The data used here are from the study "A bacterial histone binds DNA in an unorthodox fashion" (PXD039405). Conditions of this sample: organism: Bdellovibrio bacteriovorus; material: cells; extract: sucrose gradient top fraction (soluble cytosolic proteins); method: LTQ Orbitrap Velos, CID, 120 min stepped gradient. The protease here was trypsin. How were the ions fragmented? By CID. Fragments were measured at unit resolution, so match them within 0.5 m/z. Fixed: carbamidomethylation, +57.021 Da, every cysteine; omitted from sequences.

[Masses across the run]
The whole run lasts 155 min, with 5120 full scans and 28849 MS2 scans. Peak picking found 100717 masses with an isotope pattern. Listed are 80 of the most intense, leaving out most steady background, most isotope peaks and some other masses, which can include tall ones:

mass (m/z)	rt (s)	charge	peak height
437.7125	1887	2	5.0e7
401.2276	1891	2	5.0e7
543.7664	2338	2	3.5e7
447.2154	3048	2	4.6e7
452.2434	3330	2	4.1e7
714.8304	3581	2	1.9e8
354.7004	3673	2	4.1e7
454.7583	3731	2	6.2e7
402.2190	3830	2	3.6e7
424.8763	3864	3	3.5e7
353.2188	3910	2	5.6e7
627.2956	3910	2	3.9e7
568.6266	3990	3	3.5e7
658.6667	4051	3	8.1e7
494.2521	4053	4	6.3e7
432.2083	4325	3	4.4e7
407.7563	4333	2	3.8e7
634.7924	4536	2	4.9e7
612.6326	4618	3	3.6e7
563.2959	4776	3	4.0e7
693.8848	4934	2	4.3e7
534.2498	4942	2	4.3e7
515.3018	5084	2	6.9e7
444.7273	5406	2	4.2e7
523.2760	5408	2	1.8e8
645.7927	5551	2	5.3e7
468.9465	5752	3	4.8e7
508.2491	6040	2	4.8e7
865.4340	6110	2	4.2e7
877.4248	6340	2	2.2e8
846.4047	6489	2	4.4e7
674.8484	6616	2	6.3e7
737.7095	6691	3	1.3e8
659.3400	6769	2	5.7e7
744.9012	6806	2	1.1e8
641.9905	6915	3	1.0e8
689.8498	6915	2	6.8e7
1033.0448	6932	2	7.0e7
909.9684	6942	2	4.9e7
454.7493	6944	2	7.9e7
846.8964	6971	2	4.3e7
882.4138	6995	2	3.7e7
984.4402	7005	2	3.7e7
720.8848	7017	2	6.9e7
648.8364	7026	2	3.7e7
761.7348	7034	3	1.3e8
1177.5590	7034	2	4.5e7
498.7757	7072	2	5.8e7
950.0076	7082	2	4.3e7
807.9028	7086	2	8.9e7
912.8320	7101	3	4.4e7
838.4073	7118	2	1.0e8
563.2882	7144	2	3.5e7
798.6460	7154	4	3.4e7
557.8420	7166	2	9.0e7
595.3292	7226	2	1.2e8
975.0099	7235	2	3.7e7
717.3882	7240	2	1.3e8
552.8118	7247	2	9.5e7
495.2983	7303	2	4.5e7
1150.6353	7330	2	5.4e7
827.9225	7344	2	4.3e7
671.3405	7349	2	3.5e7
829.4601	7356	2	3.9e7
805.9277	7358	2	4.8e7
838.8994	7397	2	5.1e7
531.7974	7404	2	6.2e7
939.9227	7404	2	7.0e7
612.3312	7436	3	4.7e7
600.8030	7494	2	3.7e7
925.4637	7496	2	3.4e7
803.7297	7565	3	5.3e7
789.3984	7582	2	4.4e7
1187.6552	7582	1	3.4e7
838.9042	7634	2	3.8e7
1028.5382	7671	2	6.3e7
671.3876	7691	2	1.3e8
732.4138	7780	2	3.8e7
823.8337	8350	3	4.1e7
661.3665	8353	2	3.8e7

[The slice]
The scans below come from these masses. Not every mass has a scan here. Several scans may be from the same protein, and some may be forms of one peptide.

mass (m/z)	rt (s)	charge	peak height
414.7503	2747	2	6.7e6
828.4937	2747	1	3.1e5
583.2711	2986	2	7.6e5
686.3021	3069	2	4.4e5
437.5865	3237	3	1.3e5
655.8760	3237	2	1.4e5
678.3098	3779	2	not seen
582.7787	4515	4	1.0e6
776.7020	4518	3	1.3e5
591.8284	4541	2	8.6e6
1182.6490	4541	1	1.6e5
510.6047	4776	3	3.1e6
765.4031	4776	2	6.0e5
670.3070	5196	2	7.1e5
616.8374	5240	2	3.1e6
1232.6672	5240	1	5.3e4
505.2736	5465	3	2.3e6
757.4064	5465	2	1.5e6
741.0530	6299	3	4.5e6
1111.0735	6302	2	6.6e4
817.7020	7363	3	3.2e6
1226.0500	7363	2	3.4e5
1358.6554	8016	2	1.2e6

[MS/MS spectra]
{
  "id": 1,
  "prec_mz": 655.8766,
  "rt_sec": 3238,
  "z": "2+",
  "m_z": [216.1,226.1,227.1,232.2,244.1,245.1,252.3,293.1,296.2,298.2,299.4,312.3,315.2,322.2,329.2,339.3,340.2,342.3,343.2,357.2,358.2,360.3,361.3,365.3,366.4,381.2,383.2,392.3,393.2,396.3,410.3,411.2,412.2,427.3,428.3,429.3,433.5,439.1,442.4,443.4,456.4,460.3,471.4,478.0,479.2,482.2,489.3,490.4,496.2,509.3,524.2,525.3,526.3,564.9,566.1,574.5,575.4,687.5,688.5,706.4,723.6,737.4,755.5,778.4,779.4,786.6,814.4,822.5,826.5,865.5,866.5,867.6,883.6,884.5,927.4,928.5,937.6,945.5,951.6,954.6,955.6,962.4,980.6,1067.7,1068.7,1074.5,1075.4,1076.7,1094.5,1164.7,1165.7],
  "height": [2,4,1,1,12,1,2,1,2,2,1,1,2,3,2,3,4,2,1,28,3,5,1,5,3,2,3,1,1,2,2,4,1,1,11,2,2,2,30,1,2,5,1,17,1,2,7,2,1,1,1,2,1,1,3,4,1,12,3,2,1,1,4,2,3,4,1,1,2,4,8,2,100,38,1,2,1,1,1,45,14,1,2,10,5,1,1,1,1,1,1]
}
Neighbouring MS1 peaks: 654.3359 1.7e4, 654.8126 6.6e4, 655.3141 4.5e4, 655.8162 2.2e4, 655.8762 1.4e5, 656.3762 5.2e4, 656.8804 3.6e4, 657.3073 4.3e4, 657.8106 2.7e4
Best hit: NEIAPVVVEGRK
Match probability: 99%
Protein: Probable acetyl-CoA acetyltransferase (Bd2095, Q6MLB9)
What each peak is: 216.1: a2, 226.1: b2-H2O, 244.1: b2, 339.3: b3-H2O, 340.2: b3-NH3, 342.3: y3-H2O, 357.2: b3, 358.2: b3 13C, 360.3: y3, 361.3: y3 13C, 411.2: b4-NH3, 412.2: b4-NH3 13C, 428.3: b4, 429.3: b4 13C, 442.4: y8++, 478.0: y9++, 489.3: y4, 490.4: y4 13C, 525.3: b5, 687.5: y6, 688.5: y6 13C, 786.6: y7, 865.5: y8-H2O, 866.5: y8-NH3, 867.6: y8-NH3 13C, 883.6: y8, 884.5: y8 13C, 954.6: y9, 955.6: y9 13C, 1067.7: y10, 1068.7: y10 13C

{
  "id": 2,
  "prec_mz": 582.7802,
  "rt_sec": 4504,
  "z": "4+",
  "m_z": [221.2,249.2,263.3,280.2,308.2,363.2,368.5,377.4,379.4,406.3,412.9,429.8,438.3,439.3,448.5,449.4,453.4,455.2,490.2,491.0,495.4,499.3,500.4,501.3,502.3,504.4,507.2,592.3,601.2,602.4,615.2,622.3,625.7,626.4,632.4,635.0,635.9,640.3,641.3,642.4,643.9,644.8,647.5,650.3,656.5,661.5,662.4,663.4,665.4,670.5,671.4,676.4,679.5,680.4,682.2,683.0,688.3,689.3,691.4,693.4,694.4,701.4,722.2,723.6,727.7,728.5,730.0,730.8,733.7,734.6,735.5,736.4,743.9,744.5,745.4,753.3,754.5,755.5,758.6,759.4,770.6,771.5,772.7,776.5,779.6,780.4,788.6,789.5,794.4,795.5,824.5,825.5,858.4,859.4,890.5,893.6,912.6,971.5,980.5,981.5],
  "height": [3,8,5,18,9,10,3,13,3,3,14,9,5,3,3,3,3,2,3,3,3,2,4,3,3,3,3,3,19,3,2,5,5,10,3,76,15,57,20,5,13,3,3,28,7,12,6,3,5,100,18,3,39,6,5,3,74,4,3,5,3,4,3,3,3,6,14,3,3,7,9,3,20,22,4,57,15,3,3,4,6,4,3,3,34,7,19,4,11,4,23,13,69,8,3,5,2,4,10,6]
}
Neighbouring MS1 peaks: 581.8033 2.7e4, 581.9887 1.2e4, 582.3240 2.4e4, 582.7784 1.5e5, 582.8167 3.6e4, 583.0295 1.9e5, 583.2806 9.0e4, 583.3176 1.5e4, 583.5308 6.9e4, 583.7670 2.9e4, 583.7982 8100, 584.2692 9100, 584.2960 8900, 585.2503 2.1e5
Best hit: EHNFTREEQDAFAIDSYKK
Match probability: 99%
Protein: Probable acetyl-CoA acetyltransferase (Bd2095, Q6MLB9)
What each peak is: 363.2: b3-H2O, 377.4: y6++, 412.9: y7++, 438.3: y3, 601.2: y15+++ or a5, 640.3: y5, 641.3: y5 13C, 650.3: y16+++, 670.5: b11-H2O++, 679.5: b11++, 688.3: y17+++, 743.9: b12-H2O++, 753.3: y6, 754.5: y6 13C, 779.6: b13-H2O++, 788.6: b13++, 824.5: y7, 825.5: y7 13C, 971.5: y8

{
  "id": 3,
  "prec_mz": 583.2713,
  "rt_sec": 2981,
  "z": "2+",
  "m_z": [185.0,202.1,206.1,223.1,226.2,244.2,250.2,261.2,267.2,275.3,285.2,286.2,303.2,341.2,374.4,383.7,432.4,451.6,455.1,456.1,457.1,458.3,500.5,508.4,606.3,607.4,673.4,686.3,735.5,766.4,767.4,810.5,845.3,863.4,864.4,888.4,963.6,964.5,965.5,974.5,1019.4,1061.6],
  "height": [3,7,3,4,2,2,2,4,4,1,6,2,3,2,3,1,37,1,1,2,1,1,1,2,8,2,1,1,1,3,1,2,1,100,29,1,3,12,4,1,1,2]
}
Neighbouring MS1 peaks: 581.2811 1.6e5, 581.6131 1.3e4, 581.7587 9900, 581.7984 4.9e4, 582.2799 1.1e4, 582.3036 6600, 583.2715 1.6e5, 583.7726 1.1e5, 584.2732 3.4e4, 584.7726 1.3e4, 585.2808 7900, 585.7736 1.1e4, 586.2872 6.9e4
Best hit: NSTPCMTINK
Match probability: 99%
Protein: Probable acetyl-CoA acetyltransferase (Bd2095, Q6MLB9)
What each peak is: 185.0: b2-NH3, 202.1: b2, 261.2: y2, 285.2: b3-H2O, 303.2: b3, 374.4: y3, 432.4: y7++, 606.3: y5, 607.4: y5 13C, 766.4: y6, 767.4: y6 13C, 863.4: y7, 864.4: y7 13C, 964.5: y8, 965.5: y8 13C

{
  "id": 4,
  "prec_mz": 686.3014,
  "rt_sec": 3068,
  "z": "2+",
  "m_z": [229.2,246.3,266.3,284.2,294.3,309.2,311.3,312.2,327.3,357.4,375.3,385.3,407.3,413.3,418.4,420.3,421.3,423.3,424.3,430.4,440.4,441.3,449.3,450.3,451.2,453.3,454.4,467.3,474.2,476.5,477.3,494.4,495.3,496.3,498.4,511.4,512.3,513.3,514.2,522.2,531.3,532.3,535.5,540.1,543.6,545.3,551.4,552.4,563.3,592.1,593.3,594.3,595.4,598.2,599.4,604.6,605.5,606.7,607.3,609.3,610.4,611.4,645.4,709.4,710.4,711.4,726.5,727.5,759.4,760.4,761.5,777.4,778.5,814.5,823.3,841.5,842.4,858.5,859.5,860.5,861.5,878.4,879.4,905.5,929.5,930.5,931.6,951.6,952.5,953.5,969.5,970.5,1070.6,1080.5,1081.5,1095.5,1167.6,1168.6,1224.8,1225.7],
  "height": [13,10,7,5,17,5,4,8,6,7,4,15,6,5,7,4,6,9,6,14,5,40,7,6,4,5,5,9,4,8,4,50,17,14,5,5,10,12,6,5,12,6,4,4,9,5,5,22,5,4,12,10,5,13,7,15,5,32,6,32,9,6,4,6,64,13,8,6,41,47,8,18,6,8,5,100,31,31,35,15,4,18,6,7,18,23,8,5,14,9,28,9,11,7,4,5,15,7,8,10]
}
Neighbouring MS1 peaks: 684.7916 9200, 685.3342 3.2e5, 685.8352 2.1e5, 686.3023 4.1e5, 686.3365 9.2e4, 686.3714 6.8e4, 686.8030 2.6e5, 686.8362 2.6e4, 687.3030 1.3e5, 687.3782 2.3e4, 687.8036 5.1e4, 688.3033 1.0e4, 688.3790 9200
Best hit: M[Oxidation]GPTQMTDSM[Oxidation]IK
Match probability: 99%
Protein: Probable acetyl-CoA acetyltransferase (Bd2095, Q6MLB9)
What each peak is: 284.2: b3-H2O, 375.3: a4, 385.3: b4-H2O, 407.3: y3, 421.3: y7++, 494.4: y4, 495.3: y4 13C, 513.3: b5-H2O, 531.3: b5, 609.3: y5, 610.4: y5 13C, 710.4: y6, 711.4: y6 13C, 823.3: y7-H2O, 841.5: y7, 842.4: y7 13C, 878.4: b8, 879.4: b8 13C, 951.6: y8-H2O, 952.5: y8-NH3, 953.5: y8-NH3 13C, 969.5: y8, 970.5: y8 13C, 1070.6: y9, 1095.5: b10-NH3, 1167.6: y10, 1168.6: y10 13C, 1225.7: b11

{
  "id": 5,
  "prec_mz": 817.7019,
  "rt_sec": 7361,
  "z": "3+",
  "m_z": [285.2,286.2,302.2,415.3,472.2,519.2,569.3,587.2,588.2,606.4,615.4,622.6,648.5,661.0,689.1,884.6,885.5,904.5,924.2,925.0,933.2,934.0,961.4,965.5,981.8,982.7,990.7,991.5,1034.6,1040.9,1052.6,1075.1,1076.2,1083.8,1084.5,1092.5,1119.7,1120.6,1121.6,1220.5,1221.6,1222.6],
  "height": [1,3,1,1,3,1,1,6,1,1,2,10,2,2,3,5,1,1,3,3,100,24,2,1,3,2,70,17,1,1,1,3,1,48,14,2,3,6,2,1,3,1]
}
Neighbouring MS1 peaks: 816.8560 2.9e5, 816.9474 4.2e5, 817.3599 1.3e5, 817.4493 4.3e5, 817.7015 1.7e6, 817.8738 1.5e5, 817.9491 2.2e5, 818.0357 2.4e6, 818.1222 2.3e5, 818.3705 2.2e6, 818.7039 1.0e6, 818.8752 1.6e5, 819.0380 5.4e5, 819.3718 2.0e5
Best hit: DGLWDPYNNFHMGNAAEICVK
Match probability: 99%
Protein: Probable acetyl-CoA acetyltransferase (Bd2095, Q6MLB9)
What each peak is: 286.2: b3, 472.2: b4, 587.2: b5, 588.2: b5 13C, 622.6: y16+++, 689.1: y12++, 884.6: y15++, 933.2: y16++, 990.7: y17++, 1083.8: y18++, 1092.5: y10

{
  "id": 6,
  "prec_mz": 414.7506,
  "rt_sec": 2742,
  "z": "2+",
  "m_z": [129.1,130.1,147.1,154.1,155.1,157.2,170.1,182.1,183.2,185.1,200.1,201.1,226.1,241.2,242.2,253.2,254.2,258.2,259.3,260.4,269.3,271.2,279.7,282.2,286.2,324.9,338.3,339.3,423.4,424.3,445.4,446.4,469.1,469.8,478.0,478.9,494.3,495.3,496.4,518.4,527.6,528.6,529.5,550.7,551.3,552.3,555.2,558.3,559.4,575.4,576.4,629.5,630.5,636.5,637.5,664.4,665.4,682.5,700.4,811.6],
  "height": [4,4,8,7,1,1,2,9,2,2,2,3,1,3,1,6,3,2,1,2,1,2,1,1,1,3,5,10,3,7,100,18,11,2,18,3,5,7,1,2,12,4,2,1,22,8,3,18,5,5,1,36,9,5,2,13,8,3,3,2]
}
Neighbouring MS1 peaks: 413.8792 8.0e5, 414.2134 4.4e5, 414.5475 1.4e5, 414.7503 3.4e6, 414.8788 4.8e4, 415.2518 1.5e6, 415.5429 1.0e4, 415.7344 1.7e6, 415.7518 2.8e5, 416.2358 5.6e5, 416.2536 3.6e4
Best hit: QAALGAGLK
Match probability: 99%
Protein: Probable acetyl-CoA acetyltransferase (Bd2095, Q6MLB9)
What each peak is: 129.1: y1-H2O, 130.1: y1-NH3, 147.1: y1, 182.1: b2-H2O, 253.2: b3-H2O, 260.4: y2, 271.2: b3, 423.4: b5-H2O, 424.3: b5-NH3, 445.4: y5, 446.4: y5 13C, 494.3: b6-H2O, 495.3: b6-NH3, 496.4: b6-NH3 13C, 551.3: b7-H2O, 558.3: y6, 559.4: y6 13C, 629.5: y7, 630.5: y7 13C, 664.4: b8-H2O, 700.4: y8

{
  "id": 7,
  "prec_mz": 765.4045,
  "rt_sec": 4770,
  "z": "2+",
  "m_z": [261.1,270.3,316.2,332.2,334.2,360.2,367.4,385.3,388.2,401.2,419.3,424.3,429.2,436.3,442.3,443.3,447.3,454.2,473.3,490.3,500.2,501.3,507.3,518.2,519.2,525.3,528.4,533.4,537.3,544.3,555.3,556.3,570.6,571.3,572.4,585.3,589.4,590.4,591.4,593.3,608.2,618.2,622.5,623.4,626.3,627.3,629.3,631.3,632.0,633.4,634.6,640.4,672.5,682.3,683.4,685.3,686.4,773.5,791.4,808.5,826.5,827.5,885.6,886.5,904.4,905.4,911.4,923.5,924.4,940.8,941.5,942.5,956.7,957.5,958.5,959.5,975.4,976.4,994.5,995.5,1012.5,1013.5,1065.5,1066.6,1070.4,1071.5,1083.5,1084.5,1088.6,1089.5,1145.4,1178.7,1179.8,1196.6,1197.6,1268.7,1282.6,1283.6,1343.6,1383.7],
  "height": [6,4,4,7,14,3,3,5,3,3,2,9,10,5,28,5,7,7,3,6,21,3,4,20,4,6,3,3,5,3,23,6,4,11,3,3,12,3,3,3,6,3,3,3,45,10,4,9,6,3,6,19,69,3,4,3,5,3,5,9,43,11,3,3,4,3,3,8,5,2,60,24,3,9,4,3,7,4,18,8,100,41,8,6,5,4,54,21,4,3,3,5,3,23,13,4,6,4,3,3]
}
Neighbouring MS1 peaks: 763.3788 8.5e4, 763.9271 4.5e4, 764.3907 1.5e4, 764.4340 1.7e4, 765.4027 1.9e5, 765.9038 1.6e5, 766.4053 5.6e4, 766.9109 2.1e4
Best hit: SVM[Oxidation]LAADSIALGHTK
Match probability: 99%
Protein: Probable acetyl-CoA acetyltransferase (Bd2095, Q6MLB9)
What each peak is: 316.2: b3-H2O, 334.2: b3, 385.3: y3, 419.3: a4, 424.3: y4-H2O, 429.2: b4-H2O, 442.3: y4, 443.3: y4 13C, 447.3: b4, 490.3: a5, 500.2: b5-H2O, 518.2: b5, 519.2: b5 13C, 555.3: y5, 556.3: y5 13C, 571.3: b6-H2O, 572.4: b6-H2O 13C, 589.4: b6, 590.4: b6 13C, 626.3: y6, 627.3: y6 13C, 672.5: y13++, 686.4: b7-H2O, 791.4: b8, 808.5: y8-H2O, 826.5: y8, 827.5: y8 13C, 904.4: b9, 905.4: b9 13C, 923.5: y9-H2O, 941.5: y9, 942.5: y9 13C, 957.5: b10-H2O, 958.5: b10-H2O 13C, 975.4: b10, 976.4: b10 13C, 994.5: y10-H2O, 1012.5: y10, 1013.5: y10 13C, 1065.5: y11-H2O, 1083.5: y11, 1084.5: y11 13C, 1088.6: b11, 1089.5: b11 13C, 1178.7: y12-H2O, 1179.8: y12-H2O 13C, 1196.6: y12, 1197.6: y12 13C, 1282.6: b13, 1283.6: b13 13C, 1383.7: b14

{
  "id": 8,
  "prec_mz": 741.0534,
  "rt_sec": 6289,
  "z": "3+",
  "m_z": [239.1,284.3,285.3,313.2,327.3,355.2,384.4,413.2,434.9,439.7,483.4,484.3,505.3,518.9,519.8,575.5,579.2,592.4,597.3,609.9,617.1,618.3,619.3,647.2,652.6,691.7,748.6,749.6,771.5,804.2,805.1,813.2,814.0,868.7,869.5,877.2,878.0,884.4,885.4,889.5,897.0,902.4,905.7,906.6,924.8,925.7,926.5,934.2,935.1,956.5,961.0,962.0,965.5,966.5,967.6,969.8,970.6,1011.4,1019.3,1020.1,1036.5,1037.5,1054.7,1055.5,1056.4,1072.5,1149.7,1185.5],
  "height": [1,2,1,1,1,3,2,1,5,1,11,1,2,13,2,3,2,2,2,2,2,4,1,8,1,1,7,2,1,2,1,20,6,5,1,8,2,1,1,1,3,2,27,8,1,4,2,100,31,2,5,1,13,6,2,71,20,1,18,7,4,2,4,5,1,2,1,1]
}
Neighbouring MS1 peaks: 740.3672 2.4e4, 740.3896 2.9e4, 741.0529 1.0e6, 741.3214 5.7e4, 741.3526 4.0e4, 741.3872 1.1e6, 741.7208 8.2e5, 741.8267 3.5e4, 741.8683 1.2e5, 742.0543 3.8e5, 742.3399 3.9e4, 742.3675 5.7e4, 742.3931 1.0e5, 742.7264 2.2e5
Best hit: IAVAGGQENMTLAPHLLENSR
Match probability: 99%
Protein: Probable acetyl-CoA acetyltransferase (Bd2095, Q6MLB9)
What each peak is: 355.2: b4, 434.9: y7++, 483.4: y8++, 518.9: y9++, 575.5: y10++, 618.3: y5, 619.3: y5 13C, 748.6: y13++, 813.2: y14++, 877.2: y15++, 905.7: y16++, 934.2: y17++, 965.5: y8, 966.5: y8 13C, 969.8: y18++, 1019.3: y19++, 1036.5: y9, 1037.5: y9 13C, 1054.7: y20++, 1055.5: b11-NH3, 1056.4: b11-NH3 13C

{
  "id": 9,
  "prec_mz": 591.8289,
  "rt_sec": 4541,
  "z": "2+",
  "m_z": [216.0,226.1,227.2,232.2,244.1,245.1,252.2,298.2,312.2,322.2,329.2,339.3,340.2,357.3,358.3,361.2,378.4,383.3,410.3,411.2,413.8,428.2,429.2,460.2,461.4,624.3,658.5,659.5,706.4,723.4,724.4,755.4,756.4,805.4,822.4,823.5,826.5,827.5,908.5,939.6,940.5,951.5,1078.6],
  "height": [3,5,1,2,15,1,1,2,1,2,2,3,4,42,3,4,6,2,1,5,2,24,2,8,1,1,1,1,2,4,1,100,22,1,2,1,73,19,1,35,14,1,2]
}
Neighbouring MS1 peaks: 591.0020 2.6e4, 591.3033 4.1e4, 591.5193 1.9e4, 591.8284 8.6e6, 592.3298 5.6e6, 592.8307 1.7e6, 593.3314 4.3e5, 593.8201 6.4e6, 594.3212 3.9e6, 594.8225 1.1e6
Against scan 1, this peptide measures about 128.10 Da lighter. Recurring here: scan 1's b2, b3 and b4. Shifted by that mass, divided by the ion's charge: scan 1's y3 to 232.2 (y2 here), y4 to 361.2 (y3 here), y8 to 755.4 (y7 here), y8++ to 378.4 (y7++ here), y9 to 826.5 (y8 here).
Best hit: NEIAPVVVEGR
Match probability: 99%
Protein: Probable acetyl-CoA acetyltransferase (Bd2095, Q6MLB9)
What each peak is: 216.0: a2, 226.1: b2-H2O, 232.2: y2, 244.1: b2, 339.3: b3-H2O, 340.2: b3-NH3, 357.3: b3, 358.3: b3 13C, 361.2: y3, 378.4: y7++, 411.2: b4-NH3, 428.2: b4, 429.2: b4 13C, 460.2: y4, 461.4: y4 13C, 624.3: b6, 723.4: b7, 724.4: b7 13C, 755.4: y7, 756.4: y7 13C, 826.5: y8, 827.5: y8 13C, 939.6: y9, 940.5: y9 13C, 951.5: b9

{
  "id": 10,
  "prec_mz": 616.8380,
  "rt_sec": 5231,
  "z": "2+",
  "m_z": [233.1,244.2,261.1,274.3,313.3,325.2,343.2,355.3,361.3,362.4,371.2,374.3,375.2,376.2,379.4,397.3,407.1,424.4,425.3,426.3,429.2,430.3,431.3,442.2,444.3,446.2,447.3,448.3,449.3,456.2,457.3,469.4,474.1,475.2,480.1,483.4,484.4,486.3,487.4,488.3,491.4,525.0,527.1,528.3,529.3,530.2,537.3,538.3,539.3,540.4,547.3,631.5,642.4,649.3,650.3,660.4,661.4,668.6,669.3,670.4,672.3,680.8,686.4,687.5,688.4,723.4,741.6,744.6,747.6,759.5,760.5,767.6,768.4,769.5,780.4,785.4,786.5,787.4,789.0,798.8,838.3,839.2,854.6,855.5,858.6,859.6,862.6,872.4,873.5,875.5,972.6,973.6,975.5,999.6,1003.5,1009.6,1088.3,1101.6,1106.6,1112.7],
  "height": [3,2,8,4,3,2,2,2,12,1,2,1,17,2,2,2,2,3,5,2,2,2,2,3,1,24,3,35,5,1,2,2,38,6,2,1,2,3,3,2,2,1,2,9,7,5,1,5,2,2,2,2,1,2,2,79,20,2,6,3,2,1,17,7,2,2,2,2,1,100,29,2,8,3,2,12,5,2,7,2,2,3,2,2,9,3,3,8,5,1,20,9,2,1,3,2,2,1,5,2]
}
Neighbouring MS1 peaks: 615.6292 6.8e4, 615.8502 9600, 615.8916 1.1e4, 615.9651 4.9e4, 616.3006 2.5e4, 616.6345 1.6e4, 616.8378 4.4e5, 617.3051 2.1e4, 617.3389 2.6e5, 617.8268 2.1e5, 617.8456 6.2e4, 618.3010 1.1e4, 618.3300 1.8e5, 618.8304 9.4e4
Best hit: MENVVIVSSVR
Match probability: 99%
Protein: Probable acetyl-CoA acetyltransferase (Bd2095, Q6MLB9)
What each peak is: 233.1: a2, 261.1: b2, 343.2: y3-H2O, 361.3: y3, 362.4: y3 13C, 375.2: b3, 376.2: b3 13C, 446.2: a4, 448.3: y4, 449.3: y4 13C, 457.3: b4-NH3, 474.1: b4, 475.2: b4 13C, 547.3: y5, 660.4: y6, 661.4: y6 13C, 669.3: b6-NH3, 670.4: b6-NH3 13C, 686.4: b6, 687.5: b6 13C, 759.5: y7, 760.5: y7 13C, 768.4: b7-NH3, 769.5: b7-NH3 13C, 785.4: b7, 786.5: b7 13C, 858.6: y8, 859.6: y8 13C, 872.4: b8, 873.5: b8 13C, 972.6: y9, 973.6: y9 13C

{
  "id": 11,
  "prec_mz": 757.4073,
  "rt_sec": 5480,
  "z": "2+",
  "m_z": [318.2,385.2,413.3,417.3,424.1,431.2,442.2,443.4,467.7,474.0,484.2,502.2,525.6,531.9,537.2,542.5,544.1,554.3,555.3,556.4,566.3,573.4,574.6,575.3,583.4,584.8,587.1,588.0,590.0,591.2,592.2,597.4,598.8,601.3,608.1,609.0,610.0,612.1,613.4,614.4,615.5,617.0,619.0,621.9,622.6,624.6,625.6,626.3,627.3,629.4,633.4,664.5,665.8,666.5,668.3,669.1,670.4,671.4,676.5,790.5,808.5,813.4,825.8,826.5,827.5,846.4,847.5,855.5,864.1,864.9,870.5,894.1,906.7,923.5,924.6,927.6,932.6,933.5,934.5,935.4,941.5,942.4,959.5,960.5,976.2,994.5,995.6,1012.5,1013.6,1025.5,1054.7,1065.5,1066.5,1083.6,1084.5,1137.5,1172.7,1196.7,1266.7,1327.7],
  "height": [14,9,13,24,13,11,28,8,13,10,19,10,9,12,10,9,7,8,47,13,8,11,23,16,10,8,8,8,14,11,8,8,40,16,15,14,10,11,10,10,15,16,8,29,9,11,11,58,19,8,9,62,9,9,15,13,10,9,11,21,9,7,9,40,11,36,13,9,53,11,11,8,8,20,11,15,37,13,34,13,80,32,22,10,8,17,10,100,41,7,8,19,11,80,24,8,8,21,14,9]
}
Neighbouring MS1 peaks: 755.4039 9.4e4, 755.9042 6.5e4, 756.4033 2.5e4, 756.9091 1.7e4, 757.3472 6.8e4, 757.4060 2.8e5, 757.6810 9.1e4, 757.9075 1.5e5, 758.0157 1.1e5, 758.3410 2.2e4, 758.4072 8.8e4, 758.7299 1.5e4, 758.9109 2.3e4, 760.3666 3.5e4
Against scan 7, the neutral mass is about 15.99 Da lighter. Recurring here: scan 7's y4, y5, y6, y8, y9, y10, y11 and y12. Moved by the same mass: scan 7's b3 to 318.2, b4 to 431.2, b5 to 502.2, b6 to 573.4, b10 to 959.5.
Best hit: SVMLAADSIALGHTK
Match probability: 99%
Protein: Probable acetyl-CoA acetyltransferase (Bd2095, Q6MLB9)
What each peak is: 318.2: b3, 385.2: y3, 413.3: b4-H2O, 431.2: b4, 442.2: y4, 443.4: y4 13C, 484.2: b5-H2O, 502.2: b5, 542.5: y11++, 555.3: y5, 556.4: y5 13C, 573.4: b6, 598.8: y12++, 626.3: y6, 627.3: y6 13C, 664.5: y13++, 826.5: y8, 827.5: y8 13C, 923.5: y9-H2O, 924.6: y9-H2O 13C, 941.5: y9, 942.4: y9 13C, 959.5: b10, 960.5: b10 13C, 994.5: y10-H2O, 995.6: y10-H2O 13C, 1012.5: y10, 1013.6: y10 13C, 1065.5: y11-H2O, 1083.6: y11, 1084.5: y11 13C, 1196.7: y12, 1266.7: b13, 1327.7: y13

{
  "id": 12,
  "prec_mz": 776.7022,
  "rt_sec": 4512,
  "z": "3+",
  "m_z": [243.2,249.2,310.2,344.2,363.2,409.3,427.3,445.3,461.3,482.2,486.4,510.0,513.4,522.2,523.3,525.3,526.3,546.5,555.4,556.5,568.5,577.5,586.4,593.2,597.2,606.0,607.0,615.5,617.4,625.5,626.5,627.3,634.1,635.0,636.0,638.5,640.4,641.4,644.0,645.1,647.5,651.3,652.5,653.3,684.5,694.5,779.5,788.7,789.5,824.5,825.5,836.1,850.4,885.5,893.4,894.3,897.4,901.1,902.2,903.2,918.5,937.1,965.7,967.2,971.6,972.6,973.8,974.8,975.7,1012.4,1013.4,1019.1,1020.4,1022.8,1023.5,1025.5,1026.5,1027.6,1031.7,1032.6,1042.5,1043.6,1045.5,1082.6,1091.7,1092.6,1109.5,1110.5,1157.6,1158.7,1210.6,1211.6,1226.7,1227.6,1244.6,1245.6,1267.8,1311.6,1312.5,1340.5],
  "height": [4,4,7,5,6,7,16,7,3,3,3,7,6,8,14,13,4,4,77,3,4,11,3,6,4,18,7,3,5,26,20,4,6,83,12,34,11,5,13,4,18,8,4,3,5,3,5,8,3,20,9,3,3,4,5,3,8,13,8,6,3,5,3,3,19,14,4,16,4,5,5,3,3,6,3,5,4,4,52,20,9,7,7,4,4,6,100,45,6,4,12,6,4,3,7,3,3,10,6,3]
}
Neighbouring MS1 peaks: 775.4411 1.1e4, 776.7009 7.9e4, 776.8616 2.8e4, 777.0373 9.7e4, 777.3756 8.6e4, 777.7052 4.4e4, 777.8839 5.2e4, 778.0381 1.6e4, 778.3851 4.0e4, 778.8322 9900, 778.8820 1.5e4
The same neutral mass as scan 2, at another charge and at about the same time. Recurring here: scan 2's y5, y7 and y8.
Best hit: EHNFTREEQDAFAIDSYKK
Match probability: 99%
Protein: Probable acetyl-CoA acetyltransferase (Bd2095, Q6MLB9)
What each peak is: 249.2: b2-H2O, 522.2: y9++ or b8++, 525.3: y4, 526.3: y4 13C, 577.5: b9-H2O++, 586.4: b9++, 640.4: y5, 641.4: y5 13C, 824.5: y7, 825.5: y7 13C, 897.4: b7-NH3, 901.1: y15++, 971.6: y8, 972.6: y8 13C, 974.8: y16++, 1027.6: b17++, 1031.7: y17++, 1042.5: y9, 1157.6: y10, 1158.7: y10 13C

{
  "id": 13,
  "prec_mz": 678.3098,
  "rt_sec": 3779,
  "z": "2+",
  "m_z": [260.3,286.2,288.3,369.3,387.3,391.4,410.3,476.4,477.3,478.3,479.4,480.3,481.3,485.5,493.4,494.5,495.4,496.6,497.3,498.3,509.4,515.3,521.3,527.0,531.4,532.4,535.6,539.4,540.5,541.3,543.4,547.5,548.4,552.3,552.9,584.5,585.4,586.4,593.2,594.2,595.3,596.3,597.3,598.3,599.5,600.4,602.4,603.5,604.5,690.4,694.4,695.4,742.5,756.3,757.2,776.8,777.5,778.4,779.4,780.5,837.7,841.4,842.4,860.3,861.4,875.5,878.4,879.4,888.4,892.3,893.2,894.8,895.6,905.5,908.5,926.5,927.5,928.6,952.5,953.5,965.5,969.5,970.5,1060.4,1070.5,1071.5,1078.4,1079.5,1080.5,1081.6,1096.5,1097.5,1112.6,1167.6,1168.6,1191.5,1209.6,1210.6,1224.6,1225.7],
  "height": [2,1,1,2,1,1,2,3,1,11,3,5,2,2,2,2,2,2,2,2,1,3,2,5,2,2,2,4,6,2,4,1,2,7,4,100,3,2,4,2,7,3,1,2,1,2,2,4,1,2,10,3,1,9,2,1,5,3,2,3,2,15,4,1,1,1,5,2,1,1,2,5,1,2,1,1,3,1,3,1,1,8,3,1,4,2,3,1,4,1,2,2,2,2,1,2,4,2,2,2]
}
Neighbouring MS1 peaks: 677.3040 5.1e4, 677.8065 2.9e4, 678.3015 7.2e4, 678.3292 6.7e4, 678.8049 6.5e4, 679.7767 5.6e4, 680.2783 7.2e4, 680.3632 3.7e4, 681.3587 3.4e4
Against scan 4, this peptide measures about 15.98 Da lighter. Recurring here: scan 4's b8, y7, y8 and y9. Shifted by that mass: that scan's b5 to 515.3, b11 to 1209.6, y4 to 478.3, y5 to 593.2, y6 to 694.4.
Best hit: MGPTQM[Oxidation]TDSMIK
Match probability: 90%
Protein: Probable acetyl-CoA acetyltransferase (Bd2095, Q6MLB9)
What each peak is: 260.3: y2, 369.3: b4-H2O, 478.3: y4, 479.4: y4 13C, 498.3: b5-NH3, 515.3: b5, 584.5: y10++, 593.2: y5, 594.2: y5 13C, 694.4: y6, 695.4: y6 13C, 841.4: y7, 842.4: y7 13C, 878.4: b8, 879.4: b8 13C, 952.5: y8-NH3, 953.5: y8-NH3 13C, 969.5: y8, 970.5: y8 13C, 1070.5: y9, 1071.5: y9 13C, 1078.4: b10-H2O, 1079.5: b10-H2O 13C, 1209.6: b11, 1210.6: b11 13C

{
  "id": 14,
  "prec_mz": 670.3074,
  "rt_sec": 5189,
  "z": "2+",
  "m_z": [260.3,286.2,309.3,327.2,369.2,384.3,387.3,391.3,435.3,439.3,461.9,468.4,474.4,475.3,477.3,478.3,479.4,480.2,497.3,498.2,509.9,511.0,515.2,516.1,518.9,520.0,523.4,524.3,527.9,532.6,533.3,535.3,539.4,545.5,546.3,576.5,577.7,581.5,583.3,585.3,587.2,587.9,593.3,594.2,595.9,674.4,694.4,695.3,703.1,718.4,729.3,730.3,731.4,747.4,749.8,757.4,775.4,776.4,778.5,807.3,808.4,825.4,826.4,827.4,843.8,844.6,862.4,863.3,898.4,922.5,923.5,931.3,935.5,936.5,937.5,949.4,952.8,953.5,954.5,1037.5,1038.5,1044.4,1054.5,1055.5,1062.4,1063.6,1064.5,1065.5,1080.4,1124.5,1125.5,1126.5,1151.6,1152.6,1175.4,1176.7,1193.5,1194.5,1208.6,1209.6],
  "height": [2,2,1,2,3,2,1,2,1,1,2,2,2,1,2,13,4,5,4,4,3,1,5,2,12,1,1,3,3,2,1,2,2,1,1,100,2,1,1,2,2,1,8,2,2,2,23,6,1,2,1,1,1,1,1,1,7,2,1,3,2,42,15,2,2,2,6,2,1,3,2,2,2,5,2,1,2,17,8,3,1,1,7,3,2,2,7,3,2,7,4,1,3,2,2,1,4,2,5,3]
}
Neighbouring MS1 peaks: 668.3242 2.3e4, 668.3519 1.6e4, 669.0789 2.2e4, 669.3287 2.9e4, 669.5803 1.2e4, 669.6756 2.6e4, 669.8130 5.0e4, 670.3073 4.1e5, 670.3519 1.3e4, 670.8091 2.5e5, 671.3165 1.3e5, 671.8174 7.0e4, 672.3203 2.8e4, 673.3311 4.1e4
Against scan 13, this peptide measures about 16.00 Da lighter. Shared peaks include that scan's b5, y4, y5 and y6. Moved by the same mass: scan 13's b8 to 862.4, b11 to 1193.5, y7 to 825.4, y8 to 953.5, y9 to 1054.5.
Best hit: MGPTQMTDSMIK
Match probability: 99%
Protein: Probable acetyl-CoA acetyltransferase (Bd2095, Q6MLB9)
What each peak is: 369.2: b4-H2O, 478.3: y4, 479.4: y4 13C, 497.3: b5-H2O, 515.2: b5, 516.1: b5 13C, 518.9: y9-H2O++, 527.9: y9++, 576.5: y10++, 593.3: y5, 594.2: y5 13C, 694.4: y6, 695.3: y6 13C, 825.4: y7, 826.4: y7 13C, 862.4: b8, 863.3: b8 13C, 931.3: b9-H2O, 936.5: y8-NH3, 937.5: y8-NH3 13C, 953.5: y8, 954.5: y8 13C, 1037.5: y9-NH3, 1038.5: y9-NH3 13C, 1054.5: y9, 1055.5: y9 13C, 1062.4: b10-H2O, 1063.6: b10-H2O 13C, 1080.4: b10, 1151.6: y10, 1152.6: y10 13C, 1193.5: b11, 1194.5: b11 13C, 1208.6: y11, 1209.6: y11 13C

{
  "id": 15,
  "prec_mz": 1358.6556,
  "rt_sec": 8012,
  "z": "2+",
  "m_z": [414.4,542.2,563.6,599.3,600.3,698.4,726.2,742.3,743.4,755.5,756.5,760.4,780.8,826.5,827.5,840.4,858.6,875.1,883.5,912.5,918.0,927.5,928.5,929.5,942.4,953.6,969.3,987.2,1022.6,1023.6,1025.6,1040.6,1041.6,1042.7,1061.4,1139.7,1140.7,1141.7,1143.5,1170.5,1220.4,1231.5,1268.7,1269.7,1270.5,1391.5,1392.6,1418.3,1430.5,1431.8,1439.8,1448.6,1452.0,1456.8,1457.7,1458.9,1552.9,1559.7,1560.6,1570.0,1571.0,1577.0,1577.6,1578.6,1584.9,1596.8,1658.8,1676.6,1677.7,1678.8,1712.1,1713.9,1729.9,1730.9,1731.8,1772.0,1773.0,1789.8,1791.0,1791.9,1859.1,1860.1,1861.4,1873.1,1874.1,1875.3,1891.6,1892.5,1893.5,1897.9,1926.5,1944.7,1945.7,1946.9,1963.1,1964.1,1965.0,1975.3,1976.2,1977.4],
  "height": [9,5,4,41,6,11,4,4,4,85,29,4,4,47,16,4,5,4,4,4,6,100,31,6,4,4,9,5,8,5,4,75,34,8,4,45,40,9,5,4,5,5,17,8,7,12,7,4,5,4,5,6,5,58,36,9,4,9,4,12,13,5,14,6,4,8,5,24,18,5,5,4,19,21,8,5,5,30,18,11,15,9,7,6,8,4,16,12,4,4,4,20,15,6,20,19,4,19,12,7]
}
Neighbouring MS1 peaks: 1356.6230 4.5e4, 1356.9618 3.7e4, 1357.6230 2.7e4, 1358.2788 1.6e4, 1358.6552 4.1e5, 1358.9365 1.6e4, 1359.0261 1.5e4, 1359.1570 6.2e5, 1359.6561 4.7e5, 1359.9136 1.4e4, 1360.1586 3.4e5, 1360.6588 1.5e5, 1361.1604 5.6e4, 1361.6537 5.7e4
Best hit: AGVSADEIDECIMGEVLTAGVGQAPAR
Match probability: 99%
Protein: Probable acetyl-CoA acetyltransferase (Bd2095, Q6MLB9)
What each peak is: 414.4: y4, 542.2: y5, 599.3: y6, 600.3: y6 13C, 698.4: y7, 743.4: b8, 755.5: y8, 756.5: y8 13C, 826.5: y9, 827.5: y9 13C, 840.4: b9-H2O, 927.5: y10, 928.5: y10 13C, 969.3: b10-H2O, 1022.6: y11-H2O, 1040.6: y11, 1041.6: y11 13C, 1139.7: y12, 1140.7: y12 13C, 1268.7: y13, 1269.7: y13 13C, 1391.5: b13, 1392.6: b13 13C, 1430.5: b14-H2O, 1439.8: y15-NH3, 1448.6: b14, 1456.8: y15, 1457.7: y15 13C, 1552.9: y16-NH3, 1559.7: b15-H2O, 1560.6: b15-H2O 13C, 1570.0: y16, 1571.0: y16 13C, 1577.6: b15, 1578.6: b15 13C, 1658.8: b16-H2O, 1676.6: b16, 1677.7: b16 13C, 1729.9: y17, 1730.9: y17 13C, 1789.8: b17, 1791.0: b17 13C, 1859.1: y18, 1860.1: y18 13C

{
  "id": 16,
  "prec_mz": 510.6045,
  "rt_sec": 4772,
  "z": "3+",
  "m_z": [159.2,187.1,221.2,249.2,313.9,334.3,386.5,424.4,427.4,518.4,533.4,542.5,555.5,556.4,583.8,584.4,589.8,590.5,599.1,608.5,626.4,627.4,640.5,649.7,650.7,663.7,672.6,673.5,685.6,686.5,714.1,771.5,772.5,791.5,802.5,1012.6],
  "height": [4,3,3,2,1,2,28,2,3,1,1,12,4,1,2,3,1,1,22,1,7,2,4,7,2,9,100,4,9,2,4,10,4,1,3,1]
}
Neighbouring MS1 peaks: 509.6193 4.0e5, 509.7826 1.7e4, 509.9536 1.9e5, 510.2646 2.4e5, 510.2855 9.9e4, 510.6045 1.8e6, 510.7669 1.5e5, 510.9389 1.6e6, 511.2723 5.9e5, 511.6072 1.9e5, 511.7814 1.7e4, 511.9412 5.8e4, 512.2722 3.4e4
Same neutral mass as scan 7, in a different charge state and at about the same time. Recurring here: scan 7's b3, b8, y5, y6, y10 and y13++.
Best hit: SVM[Oxidation]LAADSIALGHTK
Match probability: 99%
Protein: Probable acetyl-CoA acetyltransferase (Bd2095, Q6MLB9)
What each peak is: 159.2: a2, 187.1: b2, 334.3: b3, 542.5: y11++, 555.5: y5, 556.4: y5 13C, 599.1: y12++, 626.4: y6, 627.4: y6 13C, 663.7: y13-H2O++, 672.6: y13++, 791.5: b8, 1012.6: y10

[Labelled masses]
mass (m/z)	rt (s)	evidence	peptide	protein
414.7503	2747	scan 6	QAALGAGLK	Probable acetyl-CoA acetyltransferase (Q6MLB9)
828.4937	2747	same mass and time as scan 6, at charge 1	QAALGAGLK	Probable acetyl-CoA acetyltransferase (Q6MLB9)
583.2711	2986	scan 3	NSTPCMTINK	Probable acetyl-CoA acetyltransferase (Q6MLB9)
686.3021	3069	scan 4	M[Oxidation]GPTQMTDSM[Oxidation]IK	Probable acetyl-CoA acetyltransferase (Q6MLB9)
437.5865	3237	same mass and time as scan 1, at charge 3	NEIAPVVVEGRK	Probable acetyl-CoA acetyltransferase (Q6MLB9)
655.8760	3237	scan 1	NEIAPVVVEGRK	Probable acetyl-CoA acetyltransferase (Q6MLB9)
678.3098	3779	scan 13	MGPTQM[Oxidation]TDSMIK	Probable acetyl-CoA acetyltransferase (Q6MLB9)
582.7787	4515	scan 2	EHNFTREEQDAFAIDSYKK	Probable acetyl-CoA acetyltransferase (Q6MLB9)
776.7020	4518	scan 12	EHNFTREEQDAFAIDSYKK	Probable acetyl-CoA acetyltransferase (Q6MLB9)
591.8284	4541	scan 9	NEIAPVVVEGR	Probable acetyl-CoA acetyltransferase (Q6MLB9)
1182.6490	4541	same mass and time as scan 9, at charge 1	NEIAPVVVEGR	Probable acetyl-CoA acetyltransferase (Q6MLB9)
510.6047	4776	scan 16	SVM[Oxidation]LAADSIALGHTK	Probable acetyl-CoA acetyltransferase (Q6MLB9)
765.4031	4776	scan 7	SVM[Oxidation]LAADSIALGHTK	Probable acetyl-CoA acetyltransferase (Q6MLB9)
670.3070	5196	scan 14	MGPTQMTDSMIK	Probable acetyl-CoA acetyltransferase (Q6MLB9)
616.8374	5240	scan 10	MENVVIVSSVR	Probable acetyl-CoA acetyltransferase (Q6MLB9)
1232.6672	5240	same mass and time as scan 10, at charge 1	MENVVIVSSVR	Probable acetyl-CoA acetyltransferase (Q6MLB9)
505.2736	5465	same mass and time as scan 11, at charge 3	SVMLAADSIALGHTK	Probable acetyl-CoA acetyltransferase (Q6MLB9)
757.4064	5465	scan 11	SVMLAADSIALGHTK	Probable acetyl-CoA acetyltransferase (Q6MLB9)
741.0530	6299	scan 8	IAVAGGQENMTLAPHLLENSR	Probable acetyl-CoA acetyltransferase (Q6MLB9)
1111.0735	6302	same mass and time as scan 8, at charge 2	IAVAGGQENMTLAPHLLENSR	Probable acetyl-CoA acetyltransferase (Q6MLB9)
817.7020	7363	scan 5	DGLWDPYNNFHMGNAAEICVK	Probable acetyl-CoA acetyltransferase (Q6MLB9)
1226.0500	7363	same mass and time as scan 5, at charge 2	DGLWDPYNNFHMGNAAEICVK	Probable acetyl-CoA acetyltransferase (Q6MLB9)
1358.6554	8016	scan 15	AGVSADEIDECIMGEVLTAGVGQAPAR	Probable acetyl-CoA acetyltransferase (Q6MLB9)

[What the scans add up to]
- Scans 1, 2, 3, 4, 5, 6, 7, 8, 9, 10, 11, 12, 13, 14, 15 and 16: 11 peptides of Probable acetyl-CoA acetyltransferase (Bd2095, Q6MLB9). These scans cover residues 1-11, 41-86, 94-129, 134-185 and 197-208 of its 391 residues.